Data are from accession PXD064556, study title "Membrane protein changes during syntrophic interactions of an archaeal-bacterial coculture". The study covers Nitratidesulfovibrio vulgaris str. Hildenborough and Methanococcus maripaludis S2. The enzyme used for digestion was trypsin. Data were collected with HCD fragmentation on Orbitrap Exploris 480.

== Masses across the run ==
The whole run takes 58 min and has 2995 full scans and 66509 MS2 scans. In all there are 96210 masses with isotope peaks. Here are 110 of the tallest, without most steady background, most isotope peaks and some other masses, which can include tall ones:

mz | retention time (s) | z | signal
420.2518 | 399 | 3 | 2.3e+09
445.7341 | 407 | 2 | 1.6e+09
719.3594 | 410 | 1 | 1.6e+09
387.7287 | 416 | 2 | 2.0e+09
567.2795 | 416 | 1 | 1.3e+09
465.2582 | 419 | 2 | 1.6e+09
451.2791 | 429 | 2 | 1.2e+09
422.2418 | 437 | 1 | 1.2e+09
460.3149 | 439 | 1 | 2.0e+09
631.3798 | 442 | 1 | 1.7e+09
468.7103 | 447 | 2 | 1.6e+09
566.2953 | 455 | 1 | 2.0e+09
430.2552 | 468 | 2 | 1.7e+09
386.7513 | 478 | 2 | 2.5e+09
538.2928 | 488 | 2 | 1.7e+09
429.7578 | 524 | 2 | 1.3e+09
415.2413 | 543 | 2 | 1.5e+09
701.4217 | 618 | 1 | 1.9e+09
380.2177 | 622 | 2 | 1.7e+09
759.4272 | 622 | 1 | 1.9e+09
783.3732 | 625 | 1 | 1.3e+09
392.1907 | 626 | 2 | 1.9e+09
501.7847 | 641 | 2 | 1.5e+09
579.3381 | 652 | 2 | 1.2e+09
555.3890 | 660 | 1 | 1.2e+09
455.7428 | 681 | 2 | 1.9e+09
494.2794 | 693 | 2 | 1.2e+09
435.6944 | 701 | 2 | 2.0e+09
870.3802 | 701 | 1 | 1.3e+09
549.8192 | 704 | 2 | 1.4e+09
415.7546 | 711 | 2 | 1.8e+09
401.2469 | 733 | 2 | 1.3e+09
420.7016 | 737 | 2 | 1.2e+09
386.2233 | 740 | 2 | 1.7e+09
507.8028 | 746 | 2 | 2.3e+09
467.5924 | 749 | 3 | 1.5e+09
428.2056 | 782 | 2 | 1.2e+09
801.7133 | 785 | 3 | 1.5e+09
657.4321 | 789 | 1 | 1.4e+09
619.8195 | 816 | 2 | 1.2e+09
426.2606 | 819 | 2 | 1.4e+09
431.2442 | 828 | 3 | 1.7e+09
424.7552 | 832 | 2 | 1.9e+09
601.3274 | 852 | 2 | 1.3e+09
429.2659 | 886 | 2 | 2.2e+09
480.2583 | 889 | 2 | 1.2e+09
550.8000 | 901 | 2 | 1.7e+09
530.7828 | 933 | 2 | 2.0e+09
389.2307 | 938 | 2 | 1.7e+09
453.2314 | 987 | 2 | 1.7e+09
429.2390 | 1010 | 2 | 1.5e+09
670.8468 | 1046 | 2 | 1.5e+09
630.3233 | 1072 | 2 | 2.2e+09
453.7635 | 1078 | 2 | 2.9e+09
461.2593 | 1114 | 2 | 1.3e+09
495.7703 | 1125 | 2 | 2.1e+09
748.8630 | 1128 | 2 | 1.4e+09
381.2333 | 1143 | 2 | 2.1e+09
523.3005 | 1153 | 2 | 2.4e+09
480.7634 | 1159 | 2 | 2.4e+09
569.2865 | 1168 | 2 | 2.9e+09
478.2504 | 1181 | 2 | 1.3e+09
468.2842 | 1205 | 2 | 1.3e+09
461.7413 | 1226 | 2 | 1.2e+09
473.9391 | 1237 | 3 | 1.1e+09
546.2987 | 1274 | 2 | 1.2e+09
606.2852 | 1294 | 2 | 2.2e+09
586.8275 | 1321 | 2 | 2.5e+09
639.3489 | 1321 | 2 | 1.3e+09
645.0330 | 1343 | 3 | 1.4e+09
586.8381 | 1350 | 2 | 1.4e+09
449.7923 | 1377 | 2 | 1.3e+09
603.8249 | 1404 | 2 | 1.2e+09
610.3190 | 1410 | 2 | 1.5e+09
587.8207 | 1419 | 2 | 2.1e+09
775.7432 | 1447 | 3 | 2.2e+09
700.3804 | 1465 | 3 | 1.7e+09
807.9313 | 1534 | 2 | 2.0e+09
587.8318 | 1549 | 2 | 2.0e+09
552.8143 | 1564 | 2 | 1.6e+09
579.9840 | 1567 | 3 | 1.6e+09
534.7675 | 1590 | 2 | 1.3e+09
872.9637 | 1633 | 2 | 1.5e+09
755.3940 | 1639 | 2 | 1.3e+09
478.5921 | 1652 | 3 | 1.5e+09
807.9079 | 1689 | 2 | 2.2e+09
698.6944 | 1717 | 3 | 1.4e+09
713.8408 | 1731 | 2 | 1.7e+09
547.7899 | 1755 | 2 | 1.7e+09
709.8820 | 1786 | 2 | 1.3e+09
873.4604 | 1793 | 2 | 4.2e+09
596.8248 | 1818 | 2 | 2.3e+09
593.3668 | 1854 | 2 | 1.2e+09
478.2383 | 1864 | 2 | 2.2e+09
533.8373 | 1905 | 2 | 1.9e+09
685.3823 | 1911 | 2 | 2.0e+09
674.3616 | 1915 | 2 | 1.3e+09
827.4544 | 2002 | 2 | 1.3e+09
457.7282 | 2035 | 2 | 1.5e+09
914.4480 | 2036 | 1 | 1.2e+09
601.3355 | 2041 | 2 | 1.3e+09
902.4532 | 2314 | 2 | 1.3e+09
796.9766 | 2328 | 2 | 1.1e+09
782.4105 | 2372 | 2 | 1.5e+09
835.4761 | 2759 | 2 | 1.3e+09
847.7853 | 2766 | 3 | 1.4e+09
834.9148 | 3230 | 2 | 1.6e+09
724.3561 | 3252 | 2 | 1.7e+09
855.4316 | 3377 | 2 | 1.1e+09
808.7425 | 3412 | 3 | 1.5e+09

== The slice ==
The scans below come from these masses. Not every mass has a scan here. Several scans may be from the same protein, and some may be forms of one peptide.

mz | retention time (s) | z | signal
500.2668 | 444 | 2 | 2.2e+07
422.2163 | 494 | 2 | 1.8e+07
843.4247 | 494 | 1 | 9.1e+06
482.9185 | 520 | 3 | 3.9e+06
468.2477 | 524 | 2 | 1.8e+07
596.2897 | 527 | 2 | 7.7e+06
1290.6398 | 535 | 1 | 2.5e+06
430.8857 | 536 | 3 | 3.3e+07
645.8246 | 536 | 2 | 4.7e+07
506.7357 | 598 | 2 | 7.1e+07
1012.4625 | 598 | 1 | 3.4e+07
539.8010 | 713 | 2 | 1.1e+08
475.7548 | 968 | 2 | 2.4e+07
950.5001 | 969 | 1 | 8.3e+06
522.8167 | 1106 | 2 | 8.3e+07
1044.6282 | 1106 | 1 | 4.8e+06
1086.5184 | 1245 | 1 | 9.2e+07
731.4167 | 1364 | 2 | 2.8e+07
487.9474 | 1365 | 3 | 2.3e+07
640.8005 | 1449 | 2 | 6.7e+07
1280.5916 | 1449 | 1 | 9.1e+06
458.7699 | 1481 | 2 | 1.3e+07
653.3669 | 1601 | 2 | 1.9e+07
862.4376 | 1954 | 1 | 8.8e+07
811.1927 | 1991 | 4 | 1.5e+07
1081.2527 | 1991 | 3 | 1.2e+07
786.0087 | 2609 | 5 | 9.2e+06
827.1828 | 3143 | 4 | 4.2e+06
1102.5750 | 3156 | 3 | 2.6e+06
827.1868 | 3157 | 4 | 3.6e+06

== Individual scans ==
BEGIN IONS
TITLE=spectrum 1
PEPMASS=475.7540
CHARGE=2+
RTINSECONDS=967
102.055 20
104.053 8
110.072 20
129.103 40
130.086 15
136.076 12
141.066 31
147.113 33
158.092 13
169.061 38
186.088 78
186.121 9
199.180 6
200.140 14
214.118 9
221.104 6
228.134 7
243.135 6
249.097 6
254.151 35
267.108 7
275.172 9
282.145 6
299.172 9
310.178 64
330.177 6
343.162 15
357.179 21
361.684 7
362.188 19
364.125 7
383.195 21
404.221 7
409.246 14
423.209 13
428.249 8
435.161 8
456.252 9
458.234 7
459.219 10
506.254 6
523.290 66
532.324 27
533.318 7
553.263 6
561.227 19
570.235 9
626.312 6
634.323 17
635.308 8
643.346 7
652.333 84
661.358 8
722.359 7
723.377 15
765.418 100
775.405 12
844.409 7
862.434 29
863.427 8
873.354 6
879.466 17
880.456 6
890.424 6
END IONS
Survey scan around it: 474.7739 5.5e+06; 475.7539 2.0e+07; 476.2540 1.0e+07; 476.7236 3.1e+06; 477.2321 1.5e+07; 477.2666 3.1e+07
Sequences that fit:
#1 ANLENVYK (99%)
Protein: Glyceraldehyde-3-phosphate dehydrogenase (gap, Q6M0E6, Methanococcus maripaludis)
Fragment ions: 102.055: Imm-E; 129.103: y_1-H2O; 130.086: y_1-NH3; 136.076: Imm-Y; 147.113: y_1; 158.092: a_2; 169.061: b_2-NH3; 186.088: b_2; 200.140: internal-NL-CO; 214.118: internal-NV; 228.134: internal-NL; 243.135: internal-LE; 282.145: b_3-NH3; 299.172: b_3; 310.178: y_2; 343.162: internal-ENV; 357.179: internal-NLE; 409.246: y_3; 523.290: y_4; 634.323: y_5-H2O; 635.308: y_5-NH3; 652.333: y_5; 765.418: y_6; 862.434: y_7-NH3; 879.466: y_7

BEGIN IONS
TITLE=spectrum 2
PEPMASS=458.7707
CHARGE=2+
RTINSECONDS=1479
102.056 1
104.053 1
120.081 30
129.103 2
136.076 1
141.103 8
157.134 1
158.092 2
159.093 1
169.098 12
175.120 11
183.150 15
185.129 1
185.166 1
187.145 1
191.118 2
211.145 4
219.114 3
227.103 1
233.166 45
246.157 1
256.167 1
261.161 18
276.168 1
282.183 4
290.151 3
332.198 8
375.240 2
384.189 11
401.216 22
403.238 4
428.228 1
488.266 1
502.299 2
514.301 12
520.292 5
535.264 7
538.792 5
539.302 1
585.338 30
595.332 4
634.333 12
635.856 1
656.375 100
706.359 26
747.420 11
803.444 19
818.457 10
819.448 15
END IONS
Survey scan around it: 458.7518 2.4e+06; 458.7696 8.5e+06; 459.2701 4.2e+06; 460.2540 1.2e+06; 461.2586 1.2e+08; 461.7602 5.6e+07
Sequences that fit:
#1 LFAAIPER (99%)
Protein: Glyceraldehyde-3-phosphate dehydrogenase (gap, Q6M0E6, Methanococcus maripaludis)
Fragment ions: 102.056: Imm-E; 120.081: Imm-F; 157.134: internal-AI-CO; 158.092: y_1-NH3; 175.120: y_1; 183.150: internal-IP-CO; 185.129: internal-AI; 191.118: internal-FA-CO; 211.145: internal-IP; 219.114: internal-FA; 227.103: internal-PE; 233.166: a_2; 256.167: internal-AAI; 261.161: b_2; 282.183: internal-AIP; 290.151: internal-FAA; 332.198: b_3; 375.240: a_4; 384.189: y_3-NH3; 401.216: y_3; 403.238: b_4; 514.301: y_4; 585.338: y_5; 656.375: y_6; 803.444: y_7

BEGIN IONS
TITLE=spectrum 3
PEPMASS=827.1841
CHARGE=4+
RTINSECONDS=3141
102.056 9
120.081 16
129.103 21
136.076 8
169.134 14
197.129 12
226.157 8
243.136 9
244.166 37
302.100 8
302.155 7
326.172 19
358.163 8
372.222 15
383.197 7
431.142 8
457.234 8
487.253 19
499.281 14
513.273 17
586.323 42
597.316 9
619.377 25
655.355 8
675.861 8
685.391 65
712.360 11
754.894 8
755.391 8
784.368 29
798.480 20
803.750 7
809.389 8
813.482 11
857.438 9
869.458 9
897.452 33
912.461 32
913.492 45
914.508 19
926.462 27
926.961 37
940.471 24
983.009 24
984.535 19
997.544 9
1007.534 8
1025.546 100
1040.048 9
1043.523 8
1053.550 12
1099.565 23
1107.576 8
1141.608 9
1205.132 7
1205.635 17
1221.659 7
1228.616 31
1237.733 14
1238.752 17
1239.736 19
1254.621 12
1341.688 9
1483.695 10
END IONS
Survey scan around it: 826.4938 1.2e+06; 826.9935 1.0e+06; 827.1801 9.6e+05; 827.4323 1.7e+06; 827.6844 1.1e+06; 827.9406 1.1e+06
Sequences that fit:
#1 KHLFEEAGIPVEGTLDDIIEDADIVVDGAPK (95%)
Protein: Glyceraldehyde-3-phosphate dehydrogenase (gap, Q6M0E6, Methanococcus maripaludis)
Fragment ions: 102.056: Imm-E; 120.081: Imm-F; 129.103: y_1-H2O; 169.134: internal-PV-CO; 197.129: internal-PV; 226.157: y_2-H2O; 243.136: internal-IE; 244.166: y_2; 302.100: internal-DAD; 326.172: internal-PVE; 358.163: internal-IED; 372.222: y_4; 383.197: internal-PVEG; 431.142: internal-EDAD; 457.234: internal-LDDI; 487.253: y_5; 513.273: b_9²⁺; 586.323: y_6; 655.355: b_5; 675.861: b_12²⁺; 685.391: y_7; 754.894: b_14²⁺; 755.391: b_14²⁺ isotope; 798.480: y_8; 912.461: b_8; 913.492: y_9; 926.462: b_17²⁺; 926.961: b_17²⁺ isotope; 940.471: b_26³⁺; 983.009: b_18²⁺; 984.535: y_10; 997.544: a_9; 1007.534: b_9-H2O; 1025.546: b_9; 1099.565: y_11; 1221.659: b_11; 1228.616: y_12; 1254.621: b_23²⁺; 1341.688: y_13

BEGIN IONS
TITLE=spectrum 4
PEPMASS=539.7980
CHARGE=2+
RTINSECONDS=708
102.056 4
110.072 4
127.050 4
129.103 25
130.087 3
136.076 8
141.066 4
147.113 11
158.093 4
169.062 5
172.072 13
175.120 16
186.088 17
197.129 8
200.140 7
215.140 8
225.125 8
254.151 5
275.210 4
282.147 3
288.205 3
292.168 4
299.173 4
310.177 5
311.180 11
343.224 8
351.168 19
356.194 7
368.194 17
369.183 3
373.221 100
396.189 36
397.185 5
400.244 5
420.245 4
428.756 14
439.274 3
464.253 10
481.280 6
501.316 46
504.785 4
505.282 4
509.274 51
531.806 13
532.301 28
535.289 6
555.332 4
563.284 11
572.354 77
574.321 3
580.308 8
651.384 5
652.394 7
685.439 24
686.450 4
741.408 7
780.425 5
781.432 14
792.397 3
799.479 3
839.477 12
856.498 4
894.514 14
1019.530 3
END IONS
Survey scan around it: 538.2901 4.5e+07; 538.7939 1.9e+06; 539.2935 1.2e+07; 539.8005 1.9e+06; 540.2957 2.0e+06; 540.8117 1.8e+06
Against scan 1, the neutral mass is about 128.09 Da heavier. The peaks in common include scan 1's b_2, b_3 and y_1. Shifted by that mass: scan 1's y_4 to 651.384 (y_5 here), y_5 to 780.425 (y_6 here).
Sequences that fit:
#1 ANLENVYKK (70%)
Protein: Glyceraldehyde-3-phosphate dehydrogenase (gap, Q6M0E6, Methanococcus maripaludis), if the peptide is right
Fragment ions: 102.056: Imm-E; 129.103: y_1-H2O; 130.087: y_1-NH3; 136.076: Imm-Y; 147.113: y_1; 158.093: a_2; 169.062: b_2-NH3; 186.088: b_2; 275.210: y_2; 282.147: b_3-NH3; 299.173: b_3; 651.384: y_5; 780.425: y_6

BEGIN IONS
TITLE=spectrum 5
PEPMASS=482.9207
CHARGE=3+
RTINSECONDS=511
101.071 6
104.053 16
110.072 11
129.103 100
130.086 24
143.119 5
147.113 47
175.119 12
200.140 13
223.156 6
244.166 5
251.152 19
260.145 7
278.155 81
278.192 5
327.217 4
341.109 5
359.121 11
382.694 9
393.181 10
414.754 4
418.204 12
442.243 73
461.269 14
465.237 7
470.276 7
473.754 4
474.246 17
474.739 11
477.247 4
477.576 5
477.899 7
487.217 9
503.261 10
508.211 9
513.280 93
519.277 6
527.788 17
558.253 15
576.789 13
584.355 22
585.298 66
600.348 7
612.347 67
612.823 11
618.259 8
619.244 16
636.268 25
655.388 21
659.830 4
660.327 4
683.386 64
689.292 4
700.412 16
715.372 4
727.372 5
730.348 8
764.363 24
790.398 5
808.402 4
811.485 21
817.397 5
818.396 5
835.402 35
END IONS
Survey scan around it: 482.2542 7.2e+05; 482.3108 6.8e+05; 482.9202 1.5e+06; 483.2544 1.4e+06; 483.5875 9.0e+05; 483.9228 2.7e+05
Sequences that fit:
#1 RVADAVAKQDDMK (99%)
Protein: Glyceraldehyde-3-phosphate dehydrogenase (gap, Q6M0E6, Methanococcus maripaludis)
Fragment ions: 101.071: Imm-Q; 104.053: Imm-M; 129.103: y_1-H2O; 130.086: y_1-NH3; 147.113: y_1; 200.140: internal-AK; 260.145: y_2-H2O; 278.155: y_2; 327.217: b_3; 359.121: internal-QDD; 393.181: y_3; 418.204: y_7²⁺; 442.243: b_4; 461.269: b_9-H2O²⁺; 470.276: b_9²⁺; 477.247: prec-NH3³⁺; 487.217: internal-KQDD; 503.261: y_9²⁺; 508.211: y_4; 513.280: b_5; 519.277: b_10-NH3²⁺; 527.788: b_10²⁺; 576.789: b_11-NH3²⁺; 584.355: a_6; 585.298: b_11²⁺; 612.347: b_6; 618.259: y_5-H2O; 619.244: y_5-NH3; 636.268: y_5; 655.388: a_7; 683.386: b_7; 764.363: y_6; 811.485: b_8; 817.397: y_7-H2O; 835.402: y_7

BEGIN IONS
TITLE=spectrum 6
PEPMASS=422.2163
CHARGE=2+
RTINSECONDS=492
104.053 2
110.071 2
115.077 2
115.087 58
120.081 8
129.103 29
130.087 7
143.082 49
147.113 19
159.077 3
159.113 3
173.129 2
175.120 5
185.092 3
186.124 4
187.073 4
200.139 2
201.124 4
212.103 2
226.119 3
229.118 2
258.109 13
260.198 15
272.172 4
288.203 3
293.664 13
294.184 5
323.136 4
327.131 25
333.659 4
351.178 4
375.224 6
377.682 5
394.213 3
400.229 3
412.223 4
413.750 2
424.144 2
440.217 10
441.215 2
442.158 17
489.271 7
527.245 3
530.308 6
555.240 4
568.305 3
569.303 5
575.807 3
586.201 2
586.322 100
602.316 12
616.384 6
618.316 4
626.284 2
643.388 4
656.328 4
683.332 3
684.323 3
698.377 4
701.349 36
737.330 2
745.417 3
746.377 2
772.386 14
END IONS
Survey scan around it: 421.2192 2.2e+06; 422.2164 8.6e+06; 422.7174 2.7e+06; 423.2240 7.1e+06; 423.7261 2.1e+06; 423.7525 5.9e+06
Sequences that fit:
#1 AADPNDIK (99%)
Protein: Glyceraldehyde-3-phosphate dehydrogenase (gap, Q6M0E6, Methanococcus maripaludis)
Fragment ions: 115.087: a_2; 129.103: y_1-H2O; 130.087: y_1-NH3; 143.082: b_2; 147.113: y_1; 159.077: internal-AD-CO; 187.073: internal-AD; 201.124: internal-DI-CO; 212.103: internal-PN; 229.118: internal-DI; 258.109: b_3; 260.198: y_2; 293.664: y_5²⁺; 327.131: internal-DPN; 351.178: y_6²⁺; 375.224: y_3; 440.217: internal-PNDI; 442.158: internal-DPND; 489.271: y_4; 586.322: y_5; 683.332: y_6-H2O; 684.323: y_6-NH3; 701.349: y_6; 772.386: y_7

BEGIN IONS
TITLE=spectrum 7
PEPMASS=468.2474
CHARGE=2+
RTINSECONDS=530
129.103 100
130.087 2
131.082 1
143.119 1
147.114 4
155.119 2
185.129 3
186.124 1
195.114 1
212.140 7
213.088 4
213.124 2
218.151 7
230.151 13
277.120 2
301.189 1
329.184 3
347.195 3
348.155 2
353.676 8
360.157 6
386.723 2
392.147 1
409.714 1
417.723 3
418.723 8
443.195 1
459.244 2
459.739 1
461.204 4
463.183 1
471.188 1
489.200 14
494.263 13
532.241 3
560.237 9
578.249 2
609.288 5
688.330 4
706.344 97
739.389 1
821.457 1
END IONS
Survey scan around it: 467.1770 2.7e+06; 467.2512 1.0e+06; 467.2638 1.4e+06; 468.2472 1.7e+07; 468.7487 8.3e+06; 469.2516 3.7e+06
Sequences that fit:
#1 TKPDFEAK (99%)
Protein: Glyceraldehyde-3-phosphate dehydrogenase (gap, Q6M0E6, Methanococcus maripaludis)
Fragment ions: 129.103: y_1-H2O; 130.087: y_1-NH3; 147.114: y_1; 212.140: b_2-H2O; 213.088: internal-PD; 213.124: b_2-NH3; 218.151: y_2; 230.151: b_2; 277.120: internal-FE; 329.184: y_3-H2O; 347.195: y_3; 348.155: internal-FEA; 353.676: y_6²⁺; 360.157: internal-PDF; 392.147: internal-DFE; 417.723: y_7²⁺; 459.244: prec-H2O²⁺; 459.739: prec-NH3²⁺; 463.183: internal-DFEA; 489.200: internal-PDFE; 494.263: y_4; 560.237: internal-PDFEA; 609.288: y_5; 688.330: y_6-H2O; 706.344: y_6

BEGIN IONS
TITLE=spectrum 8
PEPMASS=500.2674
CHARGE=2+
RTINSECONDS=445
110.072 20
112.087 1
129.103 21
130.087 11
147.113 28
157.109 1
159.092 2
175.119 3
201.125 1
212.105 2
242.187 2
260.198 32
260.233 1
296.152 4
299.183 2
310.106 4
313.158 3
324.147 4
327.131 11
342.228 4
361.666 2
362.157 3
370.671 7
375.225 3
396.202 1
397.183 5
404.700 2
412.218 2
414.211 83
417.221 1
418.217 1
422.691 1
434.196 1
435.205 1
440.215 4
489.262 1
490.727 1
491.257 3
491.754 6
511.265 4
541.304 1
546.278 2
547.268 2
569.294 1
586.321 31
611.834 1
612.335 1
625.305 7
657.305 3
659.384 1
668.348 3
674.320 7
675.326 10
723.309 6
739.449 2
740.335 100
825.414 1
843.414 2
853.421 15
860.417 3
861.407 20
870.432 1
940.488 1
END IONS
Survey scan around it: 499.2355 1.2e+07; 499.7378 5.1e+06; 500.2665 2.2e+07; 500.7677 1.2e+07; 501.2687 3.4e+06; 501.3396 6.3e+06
Against scan 6, the neutral mass is about 156.10 Da heavier. The peaks in common include that scan's y_1, y_2, y_3 and y_5. Moved by the same mass: scan 6's b_2 to 299.183 (b_3 here), b_3 to 414.211 (b_4 here).
Sequences that fit:
#1 RAADPNDIK (99%)
Protein: Glyceraldehyde-3-phosphate dehydrogenase (gap, Q6M0E6, Methanococcus maripaludis)
Fragment ions: 112.087: Imm-R-NH3; 129.103: y_1-H2O; 130.087: y_1-NH3; 147.113: y_1; 212.105: internal-PN; 242.187: y_2-H2O; 260.198: y_2; 299.183: b_3; 313.158: b_6²⁺; 327.131: internal-DPN; 361.666: b_7-H2O²⁺; 362.157: b_7-NH3²⁺; 370.671: b_7²⁺; 375.225: y_3; 396.202: b_4-H2O; 397.183: b_4-NH3; 414.211: b_4; 440.215: internal-PNDI; 491.257: prec-H2O²⁺; 491.754: prec-NH3²⁺; 511.265: b_5; 569.294: y_5-NH3; 586.321: y_5; 625.305: b_6; 723.309: b_7-NH3; 740.335: b_7; 825.414: y_8-H2O; 853.421: b_8

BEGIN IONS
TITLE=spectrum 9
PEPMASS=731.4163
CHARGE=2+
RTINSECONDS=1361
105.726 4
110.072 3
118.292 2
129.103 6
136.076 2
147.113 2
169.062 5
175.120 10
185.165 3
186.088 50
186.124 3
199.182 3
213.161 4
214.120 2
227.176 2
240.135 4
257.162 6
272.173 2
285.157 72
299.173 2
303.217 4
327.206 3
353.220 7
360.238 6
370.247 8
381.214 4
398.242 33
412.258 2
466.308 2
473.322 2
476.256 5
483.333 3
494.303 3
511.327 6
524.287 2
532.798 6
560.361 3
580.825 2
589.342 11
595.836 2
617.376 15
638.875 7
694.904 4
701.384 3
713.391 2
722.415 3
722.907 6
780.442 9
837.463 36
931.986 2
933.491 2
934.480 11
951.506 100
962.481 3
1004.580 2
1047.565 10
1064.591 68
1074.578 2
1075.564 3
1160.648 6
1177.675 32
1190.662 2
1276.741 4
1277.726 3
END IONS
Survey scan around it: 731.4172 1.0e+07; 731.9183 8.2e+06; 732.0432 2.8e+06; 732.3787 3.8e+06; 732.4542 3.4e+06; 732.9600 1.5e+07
Sequences that fit:
#1 ANVLINGYGSIGKR (99%)
Protein: Glyceraldehyde-3-phosphate dehydrogenase (gap, Q6M0E6, Methanococcus maripaludis)
Fragment ions: 136.076: Imm-Y; 169.062: b_2-NH3; 175.120: y_1; 185.165: internal-VL-CO; 186.088: b_2; 186.124: internal-GK; 199.182: internal-LI-CO; 213.161: internal-VL; 214.120: internal-NV; 227.176: internal-LI; 257.162: a_3; 285.157: b_3; 303.217: y_2; 327.206: internal-NVL; 360.238: y_3; 370.247: a_4; 381.214: b_4-NH3; 398.242: b_4; 473.322: y_4; 476.256: y_9²⁺; 483.333: a_5; 494.303: b_5-NH3; 511.327: b_5; 524.287: y_10-NH3²⁺; 532.798: y_10²⁺; 580.825: y_11-NH3²⁺; 589.342: y_11²⁺; 617.376: y_6; 638.875: y_12²⁺; 722.415: prec-H2O²⁺; 722.907: prec-NH3²⁺; 780.442: y_7; 837.463: y_8; 933.491: y_9-H2O; 934.480: y_9-NH3; 951.506: y_9; 1047.565: y_10-NH3; 1064.591: y_10; 1160.648: y_11-NH3; 1177.675: y_11; 1276.741: y_12

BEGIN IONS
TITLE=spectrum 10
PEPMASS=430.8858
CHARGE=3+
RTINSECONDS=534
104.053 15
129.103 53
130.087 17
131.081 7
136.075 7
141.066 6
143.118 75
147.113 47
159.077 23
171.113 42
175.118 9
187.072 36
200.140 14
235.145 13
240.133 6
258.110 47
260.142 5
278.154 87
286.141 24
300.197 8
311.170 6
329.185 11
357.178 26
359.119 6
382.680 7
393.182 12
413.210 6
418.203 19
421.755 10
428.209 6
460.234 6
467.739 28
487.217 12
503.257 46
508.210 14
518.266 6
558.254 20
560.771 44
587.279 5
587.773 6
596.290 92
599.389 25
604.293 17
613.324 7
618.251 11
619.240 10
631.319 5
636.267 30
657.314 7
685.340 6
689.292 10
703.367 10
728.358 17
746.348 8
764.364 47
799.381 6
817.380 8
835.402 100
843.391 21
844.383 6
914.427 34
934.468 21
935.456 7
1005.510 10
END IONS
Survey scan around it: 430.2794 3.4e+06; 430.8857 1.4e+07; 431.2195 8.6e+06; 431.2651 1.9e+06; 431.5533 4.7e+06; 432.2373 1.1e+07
Relative to scan 5, the neutral mass is about 156.10 Da lighter. Shared peaks include that scan's y_2, y_3, y_4, y_5, y_6, y_7, y_7²⁺ and y_9²⁺. Moved by the same mass: that scan's b_3 to 171.113 (b_2 here), b_4 to 286.141 (b_3 here), b_5 to 357.178 (b_4 here).
Sequences that fit:
#1 VADAVAKQDDMK (99%)
Protein: Glyceraldehyde-3-phosphate dehydrogenase (gap, Q6M0E6, Methanococcus maripaludis)
Fragment ions: 104.053: Imm-M; 129.103: y_1-H2O; 130.087: y_1-NH3; 143.118: a_2; 147.113: y_1; 159.077: internal-AD-CO; 171.113: b_2; 187.072: internal-AD; 200.140: internal-AK; 258.110: internal-ADA; 260.142: y_2-H2O; 278.154: y_2; 286.141: b_3; 329.185: a_4; 357.178: b_4; 359.119: internal-QDD; 393.182: y_3; 418.203: y_7²⁺; 467.739: y_8²⁺; 487.217: internal-KQDD; 503.257: y_9²⁺; 508.210: y_4; 560.771: y_10²⁺; 587.279: y_11-H2O²⁺; 587.773: y_11-NH3²⁺; 596.290: y_11²⁺; 619.240: y_5-NH3; 636.267: y_5; 746.348: y_6-H2O; 764.364: y_6; 835.402: y_7; 934.468: y_8; 1005.510: y_9

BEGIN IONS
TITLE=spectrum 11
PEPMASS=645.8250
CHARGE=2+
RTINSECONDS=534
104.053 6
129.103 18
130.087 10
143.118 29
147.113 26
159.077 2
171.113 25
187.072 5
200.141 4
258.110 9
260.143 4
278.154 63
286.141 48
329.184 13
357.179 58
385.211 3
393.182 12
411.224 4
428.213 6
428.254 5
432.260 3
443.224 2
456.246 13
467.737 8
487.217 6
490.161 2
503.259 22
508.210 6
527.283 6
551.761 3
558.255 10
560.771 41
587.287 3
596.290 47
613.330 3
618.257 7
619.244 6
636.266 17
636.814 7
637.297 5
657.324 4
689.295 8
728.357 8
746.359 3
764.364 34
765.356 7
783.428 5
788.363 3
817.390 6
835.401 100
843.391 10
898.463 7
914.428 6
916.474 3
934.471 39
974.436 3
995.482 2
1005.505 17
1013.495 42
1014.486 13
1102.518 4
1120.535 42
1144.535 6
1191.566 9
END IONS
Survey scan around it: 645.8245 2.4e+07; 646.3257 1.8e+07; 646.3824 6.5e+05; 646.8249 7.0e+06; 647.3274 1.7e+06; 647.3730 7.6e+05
Same neutral mass as scan 10, at another charge and at about the same time. Shared peaks include scan 10's y_6, y_7, y_8, y_8²⁺, y_9, y_9²⁺, y_10²⁺ and y_11²⁺.
Sequences that fit:
#1 VADAVAKQDDMK (99%)
Protein: Glyceraldehyde-3-phosphate dehydrogenase (gap, Q6M0E6, Methanococcus maripaludis)
Fragment ions: 104.053: Imm-M; 129.103: y_1-H2O; 130.087: y_1-NH3; 143.118: a_2; 147.113: y_1; 159.077: internal-AD-CO; 171.113: b_2; 187.072: internal-AD; 200.141: internal-AK; 258.110: internal-ADA; 260.143: y_2-H2O; 278.154: y_2; 286.141: b_3; 329.184: a_4; 357.179: b_4; 393.182: y_3; 428.254: a_5; 443.224: internal-AKQD; 456.246: b_5; 467.737: y_8²⁺; 487.217: internal-KQDD; 490.161: internal-QDDM; 503.259: y_9²⁺; 508.210: y_4; 527.283: b_6; 551.761: y_10-H2O²⁺; 560.771: y_10²⁺; 587.287: y_11-H2O²⁺; 596.290: y_11²⁺; 618.257: y_5-H2O; 619.244: y_5-NH3; 636.266: y_5; 636.814: prec-H2O²⁺; 746.359: y_6-H2O; 764.364: y_6; 817.390: y_7-H2O; 835.401: y_7; 898.463: b_9; 934.471: y_8; 995.482: b_10-H2O; 1005.505: y_9; 1013.495: b_10; 1102.518: y_10-H2O; 1120.535: y_10; 1144.535: b_11; 1191.566: y_11

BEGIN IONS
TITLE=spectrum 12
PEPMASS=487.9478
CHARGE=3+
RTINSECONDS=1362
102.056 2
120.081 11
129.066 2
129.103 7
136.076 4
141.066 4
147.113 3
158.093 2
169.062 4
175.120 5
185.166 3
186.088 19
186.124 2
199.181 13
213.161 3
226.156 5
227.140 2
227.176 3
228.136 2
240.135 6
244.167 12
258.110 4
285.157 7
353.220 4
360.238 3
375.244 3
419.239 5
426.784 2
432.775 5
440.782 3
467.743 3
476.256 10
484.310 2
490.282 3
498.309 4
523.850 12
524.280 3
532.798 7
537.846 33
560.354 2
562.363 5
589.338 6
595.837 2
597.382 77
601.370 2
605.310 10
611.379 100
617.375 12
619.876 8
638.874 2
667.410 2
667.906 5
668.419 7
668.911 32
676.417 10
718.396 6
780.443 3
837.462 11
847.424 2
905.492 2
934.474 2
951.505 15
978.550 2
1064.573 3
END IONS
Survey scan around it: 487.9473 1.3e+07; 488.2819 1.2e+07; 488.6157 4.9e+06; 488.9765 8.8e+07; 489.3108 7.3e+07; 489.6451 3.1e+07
The same neutral mass as scan 9, at another charge and at about the same time. The peaks in common include scan 9's y_6, y_7, y_8, y_9, y_9²⁺, y_10²⁺, y_11²⁺ and y_12²⁺.
Sequences that fit:
#1 ANVLINGYGSIGKR (99%)
Protein: Glyceraldehyde-3-phosphate dehydrogenase (gap, Q6M0E6, Methanococcus maripaludis)
Fragment ions: 136.076: Imm-Y; 158.093: a_2; 169.062: b_2-NH3; 175.120: y_1; 186.088: b_2; 285.157: b_3; 360.238: y_3; 419.239: y_8²⁺; 467.743: y_9-NH3²⁺; 476.256: y_9²⁺; 524.280: y_10-NH3²⁺; 532.798: y_10²⁺; 560.354: y_5; 589.338: y_11²⁺; 617.375: y_6; 638.874: y_12²⁺; 780.443: y_7; 837.462: y_8; 934.474: y_9-NH3; 951.505: y_9
Apparently also in the isolation window: AGEIDAMIR (2+), giving 129.066: b_2; 258.110: b_3; 490.282: y_4; 605.310: y_5; 718.396: y_6

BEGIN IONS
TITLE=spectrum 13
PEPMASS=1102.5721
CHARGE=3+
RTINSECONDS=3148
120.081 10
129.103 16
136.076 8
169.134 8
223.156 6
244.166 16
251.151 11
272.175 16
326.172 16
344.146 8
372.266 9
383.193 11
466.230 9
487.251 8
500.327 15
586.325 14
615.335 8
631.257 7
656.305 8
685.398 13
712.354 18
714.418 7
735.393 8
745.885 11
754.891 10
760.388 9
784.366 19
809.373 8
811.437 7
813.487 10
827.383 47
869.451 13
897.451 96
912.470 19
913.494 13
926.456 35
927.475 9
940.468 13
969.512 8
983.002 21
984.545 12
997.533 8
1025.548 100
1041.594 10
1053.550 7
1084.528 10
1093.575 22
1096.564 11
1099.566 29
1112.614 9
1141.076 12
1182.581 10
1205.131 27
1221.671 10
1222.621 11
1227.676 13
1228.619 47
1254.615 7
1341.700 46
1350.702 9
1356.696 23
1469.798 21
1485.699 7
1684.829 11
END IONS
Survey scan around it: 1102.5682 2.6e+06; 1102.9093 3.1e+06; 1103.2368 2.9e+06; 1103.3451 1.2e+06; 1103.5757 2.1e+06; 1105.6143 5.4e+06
Same neutral mass as scan 3, at another charge and at about the same time. Recurring here: that scan's y_5, y_6, y_7, y_9, y_10, y_11, y_12 and y_13.
Sequences that fit:
#1 KHLFEEAGIPVEGTLDDIIEDADIVVDGAPK (90%)
#2 KHLFEEAGIPVEGTLEDVIEDADIVVDGAPK (5%)
Different peptides fit this precursor.
Protein: Glyceraldehyde-3-phosphate dehydrogenase (gap, Q6M0E6, Methanococcus maripaludis)
Fragment ions for the leading candidate: 120.081: Imm-F; 129.103: y_1-H2O; 223.156: internal-HL-CO; 244.166: y_2; 251.151: internal-HL; 326.172: internal-PVE; 344.146: internal-LDD; 383.193: internal-PVEG; 487.251: y_5; 586.325: y_6; 685.398: y_7; 745.885: b_14-H2O²⁺; 754.891: b_14²⁺; 811.437: b_15²⁺; 912.470: b_8; 913.494: y_9; 926.456: b_17²⁺; 983.002: b_18²⁺; 984.545: y_10; 1025.548: b_9; 1096.564: prec-H2O³⁺; 1099.566: y_11; 1141.076: y_22²⁺; 1221.671: b_11; 1228.619: y_12; 1254.615: b_23²⁺; 1341.700: y_13; 1350.702: b_12; 1684.829: y_16

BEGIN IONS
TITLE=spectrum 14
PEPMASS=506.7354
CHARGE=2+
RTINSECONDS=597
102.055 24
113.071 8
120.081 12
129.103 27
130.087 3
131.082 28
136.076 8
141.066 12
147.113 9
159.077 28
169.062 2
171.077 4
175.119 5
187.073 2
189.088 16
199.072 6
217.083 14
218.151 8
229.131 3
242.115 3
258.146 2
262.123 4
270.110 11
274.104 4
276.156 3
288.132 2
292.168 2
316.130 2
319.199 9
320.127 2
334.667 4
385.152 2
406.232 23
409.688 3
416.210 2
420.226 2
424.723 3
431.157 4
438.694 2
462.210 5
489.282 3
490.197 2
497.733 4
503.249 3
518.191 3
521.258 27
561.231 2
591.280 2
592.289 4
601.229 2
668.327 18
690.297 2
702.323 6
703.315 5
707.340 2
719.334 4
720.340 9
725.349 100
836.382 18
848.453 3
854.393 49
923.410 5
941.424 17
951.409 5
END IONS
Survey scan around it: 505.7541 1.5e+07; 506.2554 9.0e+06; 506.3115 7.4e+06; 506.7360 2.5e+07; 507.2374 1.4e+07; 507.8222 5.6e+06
Sequences that fit:
#1 ASEGFDSTAK (99%)
Protein: Glyceraldehyde-3-phosphate dehydrogenase (gap, Q6M0E6, Methanococcus maripaludis)
Fragment ions: 102.055: Imm-E; 120.081: Imm-F; 129.103: y_1-H2O; 130.087: y_1-NH3; 131.082: a_2; 141.066: b_2-H2O; 147.113: y_1; 159.077: b_2; 169.062: internal-EG-H2O; 171.077: internal-ST-H2O; 187.073: internal-EG; 189.088: internal-ST; 199.072: internal-SE-H2O; 217.083: internal-SE; 218.151: y_2; 270.110: b_3-H2O; 274.104: internal-SEG; 319.199: y_3; 320.127: internal-GFD; 334.667: y_6²⁺; 406.232: y_4; 462.210: y_9-H2O²⁺; 497.733: prec-H2O²⁺; 503.249: y_5-H2O; 521.258: y_5; 668.327: y_6; 707.340: y_7-H2O; 725.349: y_7; 836.382: y_8-H2O; 854.393: y_8; 923.410: y_9-H2O; 941.424: y_9

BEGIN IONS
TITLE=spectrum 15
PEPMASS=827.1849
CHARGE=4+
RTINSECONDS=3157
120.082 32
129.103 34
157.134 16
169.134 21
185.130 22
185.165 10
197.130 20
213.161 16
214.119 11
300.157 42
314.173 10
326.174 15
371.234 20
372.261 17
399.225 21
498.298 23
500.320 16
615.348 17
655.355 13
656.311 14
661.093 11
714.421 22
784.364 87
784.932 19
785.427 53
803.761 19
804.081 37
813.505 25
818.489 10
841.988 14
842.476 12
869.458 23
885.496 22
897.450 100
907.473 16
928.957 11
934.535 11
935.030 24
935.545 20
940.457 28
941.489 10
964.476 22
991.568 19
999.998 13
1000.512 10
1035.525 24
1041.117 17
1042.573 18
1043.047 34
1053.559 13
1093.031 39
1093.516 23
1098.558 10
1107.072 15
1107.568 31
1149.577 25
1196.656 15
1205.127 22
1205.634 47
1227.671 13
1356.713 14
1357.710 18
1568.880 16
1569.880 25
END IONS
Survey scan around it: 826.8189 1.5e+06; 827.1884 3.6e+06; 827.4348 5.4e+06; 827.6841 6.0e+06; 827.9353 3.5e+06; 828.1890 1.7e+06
Sequences that fit:
#1 HLFEEAGIPVEGTLEDVIEDADIVVDGAPKK (70%)
#2 HLFEEAGIPVEGTLDDIIEDADIVVDGAPKK (15%)
Different peptides fit this precursor.
Protein: a variant or close relative of Glyceraldehyde-3-phosphate dehydrogenase (gap, Q6M0E6, Methanococcus maripaludis), if the peptide is right
Fragment ions for the leading candidate: 120.082: Imm-F; 129.103: y_1-H2O; 300.157: internal-ADI; 314.173: internal-VVD; 326.174: internal-PVE; 372.261: y_3; 399.225: internal-ADIV; 500.320: y_5; 615.348: y_6; 656.311: b_5; 714.421: y_7; 784.364: b_7; 784.932: y_15²⁺; 803.761: y_23³⁺; 869.458: a_8; 897.450: b_8; 1098.558: y_21-NH3²⁺; 1107.072: y_21²⁺; 1107.568: y_21²⁺ isotope; 1205.127: y_23²⁺; 1205.634: y_23²⁺ isotope; 1227.671: y_12; 1356.713: y_13; 1357.710: y_13 isotope; 1568.880: y_15; 1569.880: y_15 isotope

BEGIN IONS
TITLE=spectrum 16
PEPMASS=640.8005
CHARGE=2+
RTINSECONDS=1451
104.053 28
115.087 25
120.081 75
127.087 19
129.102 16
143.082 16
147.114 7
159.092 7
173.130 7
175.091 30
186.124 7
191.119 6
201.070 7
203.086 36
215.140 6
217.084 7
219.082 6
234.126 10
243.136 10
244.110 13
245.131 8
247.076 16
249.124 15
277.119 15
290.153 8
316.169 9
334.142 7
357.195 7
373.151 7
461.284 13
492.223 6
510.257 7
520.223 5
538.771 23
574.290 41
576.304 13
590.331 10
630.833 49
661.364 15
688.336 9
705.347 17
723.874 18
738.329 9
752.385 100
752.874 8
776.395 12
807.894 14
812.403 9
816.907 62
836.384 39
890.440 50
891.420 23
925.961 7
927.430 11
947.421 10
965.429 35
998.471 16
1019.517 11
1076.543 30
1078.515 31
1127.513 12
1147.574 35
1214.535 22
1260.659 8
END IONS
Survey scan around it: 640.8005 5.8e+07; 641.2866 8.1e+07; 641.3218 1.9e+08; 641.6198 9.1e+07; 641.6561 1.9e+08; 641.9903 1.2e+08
Sequences that fit:
#1 AMLEMESDNLK (99%)
Protein: Glyceraldehyde-3-phosphate dehydrogenase (gap, Q6M0E6, Methanococcus maripaludis)
Fragment ions: 104.053: Imm-M; 129.102: y_1-H2O; 147.114: y_1; 175.091: a_2; 203.086: b_2; 316.169: b_3; 576.304: y_5; 705.347: y_6; 836.384: y_7; 947.421: y_8-H2O; 965.429: y_8; 1078.515: y_9
Apparently also in the isolation window: AAFEGWLAGKDDAEASRK (3+), giving 143.082: b_2; 290.153: b_3; 461.284: y_4; 590.331: y_5; 661.364: y_6; 776.395: y_7; 891.420: y_8; 1019.517: y_9; 1076.543: y_10; 1147.574: y_11; 1260.659: y_12

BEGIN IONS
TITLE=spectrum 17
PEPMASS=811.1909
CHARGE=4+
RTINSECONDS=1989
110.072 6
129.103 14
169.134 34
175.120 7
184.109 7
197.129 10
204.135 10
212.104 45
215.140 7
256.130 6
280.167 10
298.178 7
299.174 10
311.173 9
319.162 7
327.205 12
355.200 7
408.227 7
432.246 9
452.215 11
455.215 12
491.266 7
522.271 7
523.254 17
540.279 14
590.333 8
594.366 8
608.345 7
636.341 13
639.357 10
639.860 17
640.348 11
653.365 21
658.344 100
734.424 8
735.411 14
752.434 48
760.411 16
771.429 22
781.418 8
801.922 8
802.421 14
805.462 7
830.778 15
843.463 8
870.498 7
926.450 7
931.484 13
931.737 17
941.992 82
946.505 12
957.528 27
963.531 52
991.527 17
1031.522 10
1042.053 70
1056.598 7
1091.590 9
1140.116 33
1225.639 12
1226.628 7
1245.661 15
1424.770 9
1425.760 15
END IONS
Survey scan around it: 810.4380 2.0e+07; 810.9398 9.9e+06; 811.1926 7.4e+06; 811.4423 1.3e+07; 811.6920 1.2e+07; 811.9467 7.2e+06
Sequences that fit:
#1 TGPVNAIVPNPVTVPSHHGPDVVSVIPELDGK (99%)
Protein: Glyceraldehyde-3-phosphate dehydrogenase (gap, Q6M0E6, Methanococcus maripaludis)
Fragment ions: 110.072: Imm-H; 129.103: y_1-H2O; 169.134: internal-PV-CO; 184.109: internal-PN-CO; 197.129: internal-PV; 204.135: y_2; 212.104: internal-PN; 256.130: b_3; 280.167: internal-PVT-H2O; 298.178: internal-PVT; 299.174: internal-NAI; 311.173: internal-PVN; 319.162: y_3; 327.205: a_4; 355.200: b_4; 408.227: internal-VPNP; 432.246: y_4; 452.215: b_5-NH3; 455.215: internal-PELD; 522.271: b_6-H2O; 523.254: b_6-NH3; 540.279: b_6; 594.366: internal-PVNAIV; 608.345: internal-PNPVTV; 636.341: b_7-NH3; 653.365: b_7; 658.344: y_6; 734.424: b_8-H2O; 735.411: b_8-NH3; 752.434: b_8; 760.411: y_22³⁺; 771.429: y_7; 781.418: y_15²⁺; 830.778: y_24³⁺; 870.498: y_8; 941.992: y_18²⁺; 946.505: b_10-NH3; 957.528: y_9; 963.531: b_10; 991.527: y_19²⁺; 1042.053: y_20²⁺; 1056.598: y_10; 1091.590: y_21²⁺; 1140.116: y_22²⁺; 1245.661: y_24²⁺; 1424.770: y_14

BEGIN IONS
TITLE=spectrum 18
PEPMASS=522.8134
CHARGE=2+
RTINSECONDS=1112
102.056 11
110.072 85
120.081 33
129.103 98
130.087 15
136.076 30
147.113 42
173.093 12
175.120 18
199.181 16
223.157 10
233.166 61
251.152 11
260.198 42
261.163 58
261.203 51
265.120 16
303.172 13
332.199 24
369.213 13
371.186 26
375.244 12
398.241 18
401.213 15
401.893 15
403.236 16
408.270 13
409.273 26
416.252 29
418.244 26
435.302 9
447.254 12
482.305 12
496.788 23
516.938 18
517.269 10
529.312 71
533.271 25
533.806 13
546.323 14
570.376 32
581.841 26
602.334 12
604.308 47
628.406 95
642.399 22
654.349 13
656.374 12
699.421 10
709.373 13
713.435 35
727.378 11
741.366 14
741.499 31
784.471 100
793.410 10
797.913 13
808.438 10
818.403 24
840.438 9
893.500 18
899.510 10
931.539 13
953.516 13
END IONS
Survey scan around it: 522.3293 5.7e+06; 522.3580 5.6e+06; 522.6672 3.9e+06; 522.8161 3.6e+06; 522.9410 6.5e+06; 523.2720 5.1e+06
Against scan 2, the neutral mass is about 128.09 Da heavier. Recurring here: scan 2's b_2, b_3 and b_4. Shifted by that mass: that scan's y_3 to 529.312 (y_4 here), y_4 to 642.399 (y_5 here), y_5 to 713.435 (y_6 here), y_6 to 784.471 (y_7 here), y_7 to 931.539 (y_8 here).
Sequences that fit:
#1 LFAAIPERK (90%)
Protein: Glyceraldehyde-3-phosphate dehydrogenase (gap, Q6M0E6, Methanococcus maripaludis)
Fragment ions: 102.056: Imm-E; 120.081: Imm-F; 129.103: y_1-H2O; 130.087: y_1-NH3; 147.113: y_1; 233.166: a_2; 261.163: b_2; 332.199: b_3; 375.244: a_4; 403.236: b_4; 529.312: y_4; 642.399: y_5; 713.435: y_6; 784.471: y_7; 931.539: y_8
Apparently also in the isolation window: EAYHLLVHADGVSR (3+), giving 175.120: y_1; 418.244: y_4; 533.271: y_5; 604.308: y_6; 727.378: b_6; 741.366: y_7; 840.438: y_8; 953.516: y_9

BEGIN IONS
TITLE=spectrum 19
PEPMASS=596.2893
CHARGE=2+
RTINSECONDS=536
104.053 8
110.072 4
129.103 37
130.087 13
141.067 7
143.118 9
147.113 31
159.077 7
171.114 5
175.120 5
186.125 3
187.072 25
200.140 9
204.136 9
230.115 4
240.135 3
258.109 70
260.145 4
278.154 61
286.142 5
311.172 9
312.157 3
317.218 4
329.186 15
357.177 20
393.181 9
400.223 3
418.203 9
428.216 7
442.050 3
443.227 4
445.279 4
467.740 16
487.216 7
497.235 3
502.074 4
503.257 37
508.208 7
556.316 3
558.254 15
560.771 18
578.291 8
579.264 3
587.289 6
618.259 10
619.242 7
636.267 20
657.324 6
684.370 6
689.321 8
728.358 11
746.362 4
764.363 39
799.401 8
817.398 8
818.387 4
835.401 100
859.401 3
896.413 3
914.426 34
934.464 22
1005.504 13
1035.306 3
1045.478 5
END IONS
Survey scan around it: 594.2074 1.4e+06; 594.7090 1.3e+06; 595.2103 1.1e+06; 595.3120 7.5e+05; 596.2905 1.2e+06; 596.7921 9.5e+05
Against scan 11, this peptide measures about 99.07 Da lighter. Recurring here: scan 11's y_5, y_6, y_7, y_8, y_8²⁺, y_9, y_9²⁺ and y_10²⁺. Shifted by that mass: that scan's b_3 to 187.072 (b_2 here), b_4 to 258.109 (b_3 here), b_5 to 357.177 (b_4 here), b_6 to 428.216 (b_5 here), b_9 to 799.401 (b_8 here).
Sequences that fit:
#1 ADAVAKQDDMK (99%)
Protein: Glyceraldehyde-3-phosphate dehydrogenase (gap, Q6M0E6, Methanococcus maripaludis)
Fragment ions: 104.053: Imm-M; 129.103: y_1-H2O; 130.087: y_1-NH3; 143.118: internal-AV-CO; 147.113: y_1; 159.077: a_2; 171.114: internal-AV; 187.072: b_2; 200.140: internal-AK; 230.115: a_3; 258.109: b_3; 260.145: y_2-H2O; 278.154: y_2; 286.142: internal-DAV; 329.186: a_4; 357.177: b_4; 393.181: y_3; 400.223: a_5; 418.203: y_7²⁺; 428.216: b_5; 443.227: internal-AKQD; 467.740: y_8²⁺; 487.216: internal-KQDD; 503.257: y_9²⁺; 508.208: y_4; 556.316: b_6; 560.771: y_10²⁺; 587.289: prec-H2O²⁺; 618.259: y_5-H2O; 619.242: y_5-NH3; 636.267: y_5; 684.370: b_7; 764.363: y_6; 799.401: b_8; 817.398: y_7-H2O; 835.401: y_7; 896.413: b_9-H2O; 914.426: b_9; 934.464: y_8; 1005.504: y_9

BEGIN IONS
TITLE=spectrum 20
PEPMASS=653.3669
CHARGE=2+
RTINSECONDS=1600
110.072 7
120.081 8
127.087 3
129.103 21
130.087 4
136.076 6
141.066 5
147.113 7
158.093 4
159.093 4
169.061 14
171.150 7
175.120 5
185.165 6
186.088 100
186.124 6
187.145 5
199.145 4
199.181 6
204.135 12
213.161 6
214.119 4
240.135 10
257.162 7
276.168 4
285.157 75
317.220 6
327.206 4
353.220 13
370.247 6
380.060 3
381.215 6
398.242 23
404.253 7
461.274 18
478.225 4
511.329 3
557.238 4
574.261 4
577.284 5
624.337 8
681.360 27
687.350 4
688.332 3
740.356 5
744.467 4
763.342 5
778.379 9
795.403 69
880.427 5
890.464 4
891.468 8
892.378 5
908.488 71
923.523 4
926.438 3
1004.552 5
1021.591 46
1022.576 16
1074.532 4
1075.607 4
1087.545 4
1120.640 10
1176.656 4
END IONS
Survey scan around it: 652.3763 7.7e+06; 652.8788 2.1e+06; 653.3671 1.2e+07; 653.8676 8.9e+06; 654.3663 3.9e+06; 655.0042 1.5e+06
Compared with scan 9, the neutral mass is about 156.10 Da lighter. Recurring here: scan 9's b_2, b_3, b_4 and b_5. Moved by the same mass: that scan's y_2 to 147.113 (y_1 here), y_3 to 204.135 (y_2 here), y_4 to 317.220 (y_3 here), y_6 to 461.274 (y_5 here), y_7 to 624.337 (y_6 here).
Sequences that fit:
#1 ANVLINGYGSIGK (99%)
Protein: Glyceraldehyde-3-phosphate dehydrogenase (gap, Q6M0E6, Methanococcus maripaludis)
Fragment ions: 129.103: y_1-H2O; 130.087: y_1-NH3; 136.076: Imm-Y; 147.113: y_1; 158.093: a_2; 169.061: b_2-NH3; 185.165: internal-VL-CO; 186.088: b_2; 186.124: y_2-H2O; 204.135: y_2; 213.161: internal-VL; 214.119: internal-NV; 257.162: a_3; 285.157: b_3; 317.220: y_3; 327.206: internal-NVL; 370.247: a_4; 381.215: b_4-NH3; 398.242: b_4; 404.253: y_4; 461.274: y_5; 511.329: b_5; 624.337: y_6; 681.360: y_7; 778.379: y_8-NH3; 795.403: y_8; 891.468: y_9-NH3; 908.488: y_9; 1004.552: y_10-NH3; 1120.640: y_11

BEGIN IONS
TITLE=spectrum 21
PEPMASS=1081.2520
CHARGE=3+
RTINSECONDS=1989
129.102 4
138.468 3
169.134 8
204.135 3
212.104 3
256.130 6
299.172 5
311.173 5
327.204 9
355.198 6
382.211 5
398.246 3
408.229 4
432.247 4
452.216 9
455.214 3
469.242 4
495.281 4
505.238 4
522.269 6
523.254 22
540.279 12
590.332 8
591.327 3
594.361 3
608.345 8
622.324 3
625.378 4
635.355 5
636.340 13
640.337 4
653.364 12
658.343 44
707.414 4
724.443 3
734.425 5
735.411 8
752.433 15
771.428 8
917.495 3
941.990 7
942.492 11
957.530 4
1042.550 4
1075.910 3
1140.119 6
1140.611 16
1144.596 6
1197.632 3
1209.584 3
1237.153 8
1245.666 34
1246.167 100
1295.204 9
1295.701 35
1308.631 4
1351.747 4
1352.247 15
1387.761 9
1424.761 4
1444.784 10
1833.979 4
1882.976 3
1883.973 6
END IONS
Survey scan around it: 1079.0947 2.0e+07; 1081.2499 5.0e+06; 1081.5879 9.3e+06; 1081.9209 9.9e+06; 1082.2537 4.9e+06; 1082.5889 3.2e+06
The same neutral mass as scan 17, in a different charge state and at about the same time. Shared peaks include scan 17's y_4, y_6, y_7, y_9, y_14, y_18²⁺, y_22²⁺ and y_24²⁺.
Sequences that fit:
#1 TGPVNAIVPNPVTVPSHHGPDVVSVIPELDGK (90%)
Protein: Glyceraldehyde-3-phosphate dehydrogenase (gap, Q6M0E6, Methanococcus maripaludis)
Fragment ions: 129.102: y_1-H2O; 204.135: y_2; 212.104: internal-PN; 256.130: b_3; 299.172: internal-NAI; 311.173: internal-PVN; 327.204: a_4; 355.198: b_4; 382.211: internal-PVNA; 408.229: internal-VPNP; 432.247: y_4; 452.216: b_5-NH3; 455.214: internal-PELD; 469.242: b_5; 522.269: b_6-H2O; 523.254: b_6-NH3; 540.279: b_6; 594.361: internal-PVNAIV; 608.345: internal-PNPVTV; 635.355: b_7-H2O; 636.340: b_7-NH3; 640.337: y_6-H2O; 653.364: b_7; 658.343: y_6; 734.425: b_8-H2O; 735.411: b_8-NH3; 752.433: b_8; 771.428: y_7; 941.990: y_18²⁺; 942.492: y_18²⁺ isotope; 957.530: y_9; 1140.119: y_22²⁺; 1237.153: y_24-NH3²⁺; 1245.666: y_24²⁺; 1424.761: y_14; 1882.976: y_18; 1883.973: y_18 isotope

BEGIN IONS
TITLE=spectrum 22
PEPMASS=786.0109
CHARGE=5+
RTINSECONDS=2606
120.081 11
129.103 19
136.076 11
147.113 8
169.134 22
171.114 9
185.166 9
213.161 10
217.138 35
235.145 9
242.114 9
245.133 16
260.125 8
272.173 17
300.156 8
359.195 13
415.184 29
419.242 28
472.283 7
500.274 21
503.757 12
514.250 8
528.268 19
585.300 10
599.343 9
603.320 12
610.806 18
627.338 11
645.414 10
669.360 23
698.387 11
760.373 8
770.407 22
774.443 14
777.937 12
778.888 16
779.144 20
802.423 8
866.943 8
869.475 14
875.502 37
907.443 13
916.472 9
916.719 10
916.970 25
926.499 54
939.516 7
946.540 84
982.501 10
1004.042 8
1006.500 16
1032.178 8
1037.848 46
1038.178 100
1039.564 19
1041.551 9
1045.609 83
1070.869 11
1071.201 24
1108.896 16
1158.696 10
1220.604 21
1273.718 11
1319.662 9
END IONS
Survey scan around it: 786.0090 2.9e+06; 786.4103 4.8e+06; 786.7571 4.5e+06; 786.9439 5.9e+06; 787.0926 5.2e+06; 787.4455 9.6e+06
Sequences that fit:
#1 IMTSAVIVPTTLMHMHSIMVETSGTNRDEIIDALAK (90%)
Protein: Glyceraldehyde-3-phosphate dehydrogenase (gap, Q6M0E6, Methanococcus maripaludis)
Fragment ions: 129.103: y_1-H2O; 147.113: y_1; 217.138: a_2; 245.133: b_2; 500.274: y_5-NH3; 585.300: b_6-H2O; 603.320: b_6; 698.387: b_7-H2O; 802.423: y_15²⁺; 866.943: y_16²⁺; 916.472: y_17²⁺; 916.970: b_17-H2O²⁺; 1037.848: y_28³⁺; 1038.178: y_28³⁺ isotope; 1070.869: y_29³⁺; 1071.201: y_29³⁺ isotope
Apparently also in the isolation window: LGEDIVATELLFPR (2+), giving 171.114: b_2; 272.173: y_2; 300.156: b_3; 415.184: b_4; 419.242: y_3; 528.268: b_5; 627.338: b_6; 645.414: y_5; 875.502: y_7; 946.540: y_8; 1041.551: b_10; 1045.609: y_9; 1158.696: y_10; 1273.718: y_11

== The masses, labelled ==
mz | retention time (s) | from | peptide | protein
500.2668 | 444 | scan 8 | RAADPNDIK | gap
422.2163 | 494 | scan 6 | AADPNDIK | gap
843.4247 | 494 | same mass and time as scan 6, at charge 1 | AADPNDIK | gap
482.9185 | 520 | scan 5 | RVADAVAKQDDMK | gap
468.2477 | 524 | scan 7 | TKPDFEAK | gap
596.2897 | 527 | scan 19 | ADAVAKQDDMK | gap
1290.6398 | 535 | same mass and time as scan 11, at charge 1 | VADAVAKQDDMK | gap
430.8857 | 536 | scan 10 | VADAVAKQDDMK | gap
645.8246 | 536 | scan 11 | VADAVAKQDDMK | gap
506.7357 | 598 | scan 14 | ASEGFDSTAK | gap
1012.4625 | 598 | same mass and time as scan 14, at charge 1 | ASEGFDSTAK | gap
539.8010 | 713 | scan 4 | ANLENVYKK (uncertain) | gap, if the peptide is right
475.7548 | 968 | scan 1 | ANLENVYK | gap
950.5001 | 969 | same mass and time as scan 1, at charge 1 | ANLENVYK | gap
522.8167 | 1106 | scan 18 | LFAAIPERK | gap
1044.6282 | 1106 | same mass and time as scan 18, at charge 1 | LFAAIPERK | gap
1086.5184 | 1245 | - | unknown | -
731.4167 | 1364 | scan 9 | ANVLINGYGSIGKR | gap
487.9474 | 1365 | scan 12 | ANVLINGYGSIGKR | gap
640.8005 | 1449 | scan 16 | AMLEMESDNLK | gap
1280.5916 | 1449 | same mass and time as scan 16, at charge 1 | AMLEMESDNLK | gap
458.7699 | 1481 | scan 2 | LFAAIPER | gap
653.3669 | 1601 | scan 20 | ANVLINGYGSIGK | gap
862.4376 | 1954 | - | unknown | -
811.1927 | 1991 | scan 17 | TGPVNAIVPNPVTVPSHHGPDVVSVIPELDGK | gap
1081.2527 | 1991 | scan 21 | TGPVNAIVPNPVTVPSHHGPDVVSVIPELDGK | gap
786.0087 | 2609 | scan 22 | IMTSAVIVPTTLMHMHSIMVETSGTNRDEIIDALAK | gap
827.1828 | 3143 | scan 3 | KHLFEEAGIPVEGTLDDIIEDADIVVDGAPK | gap
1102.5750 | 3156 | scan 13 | KHLFEEAGIPVEGTLDDIIEDADIVVDGAPK | gap
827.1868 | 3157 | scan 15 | HLFEEAGIPVEGTLEDVIEDADIVVDGAPKK (uncertain) | a variant or close relative of gap, if the peptide is right

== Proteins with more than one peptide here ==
- Scans 1, 2, 3, 5, 6, 7, 8, 9, 10, 11, 12, 13, 14, 16, 17, 18, 19, 20, 21 and 22: 16 peptides of Glyceraldehyde-3-phosphate dehydrogenase (gap, Q6M0E6, Methanococcus maripaludis). These scans cover residues 2-27, 34-41, 50-88, 93-100, 169-245, 254-263 and 317-327 of its 340 residues. Scans 4 and 15 may belong here too.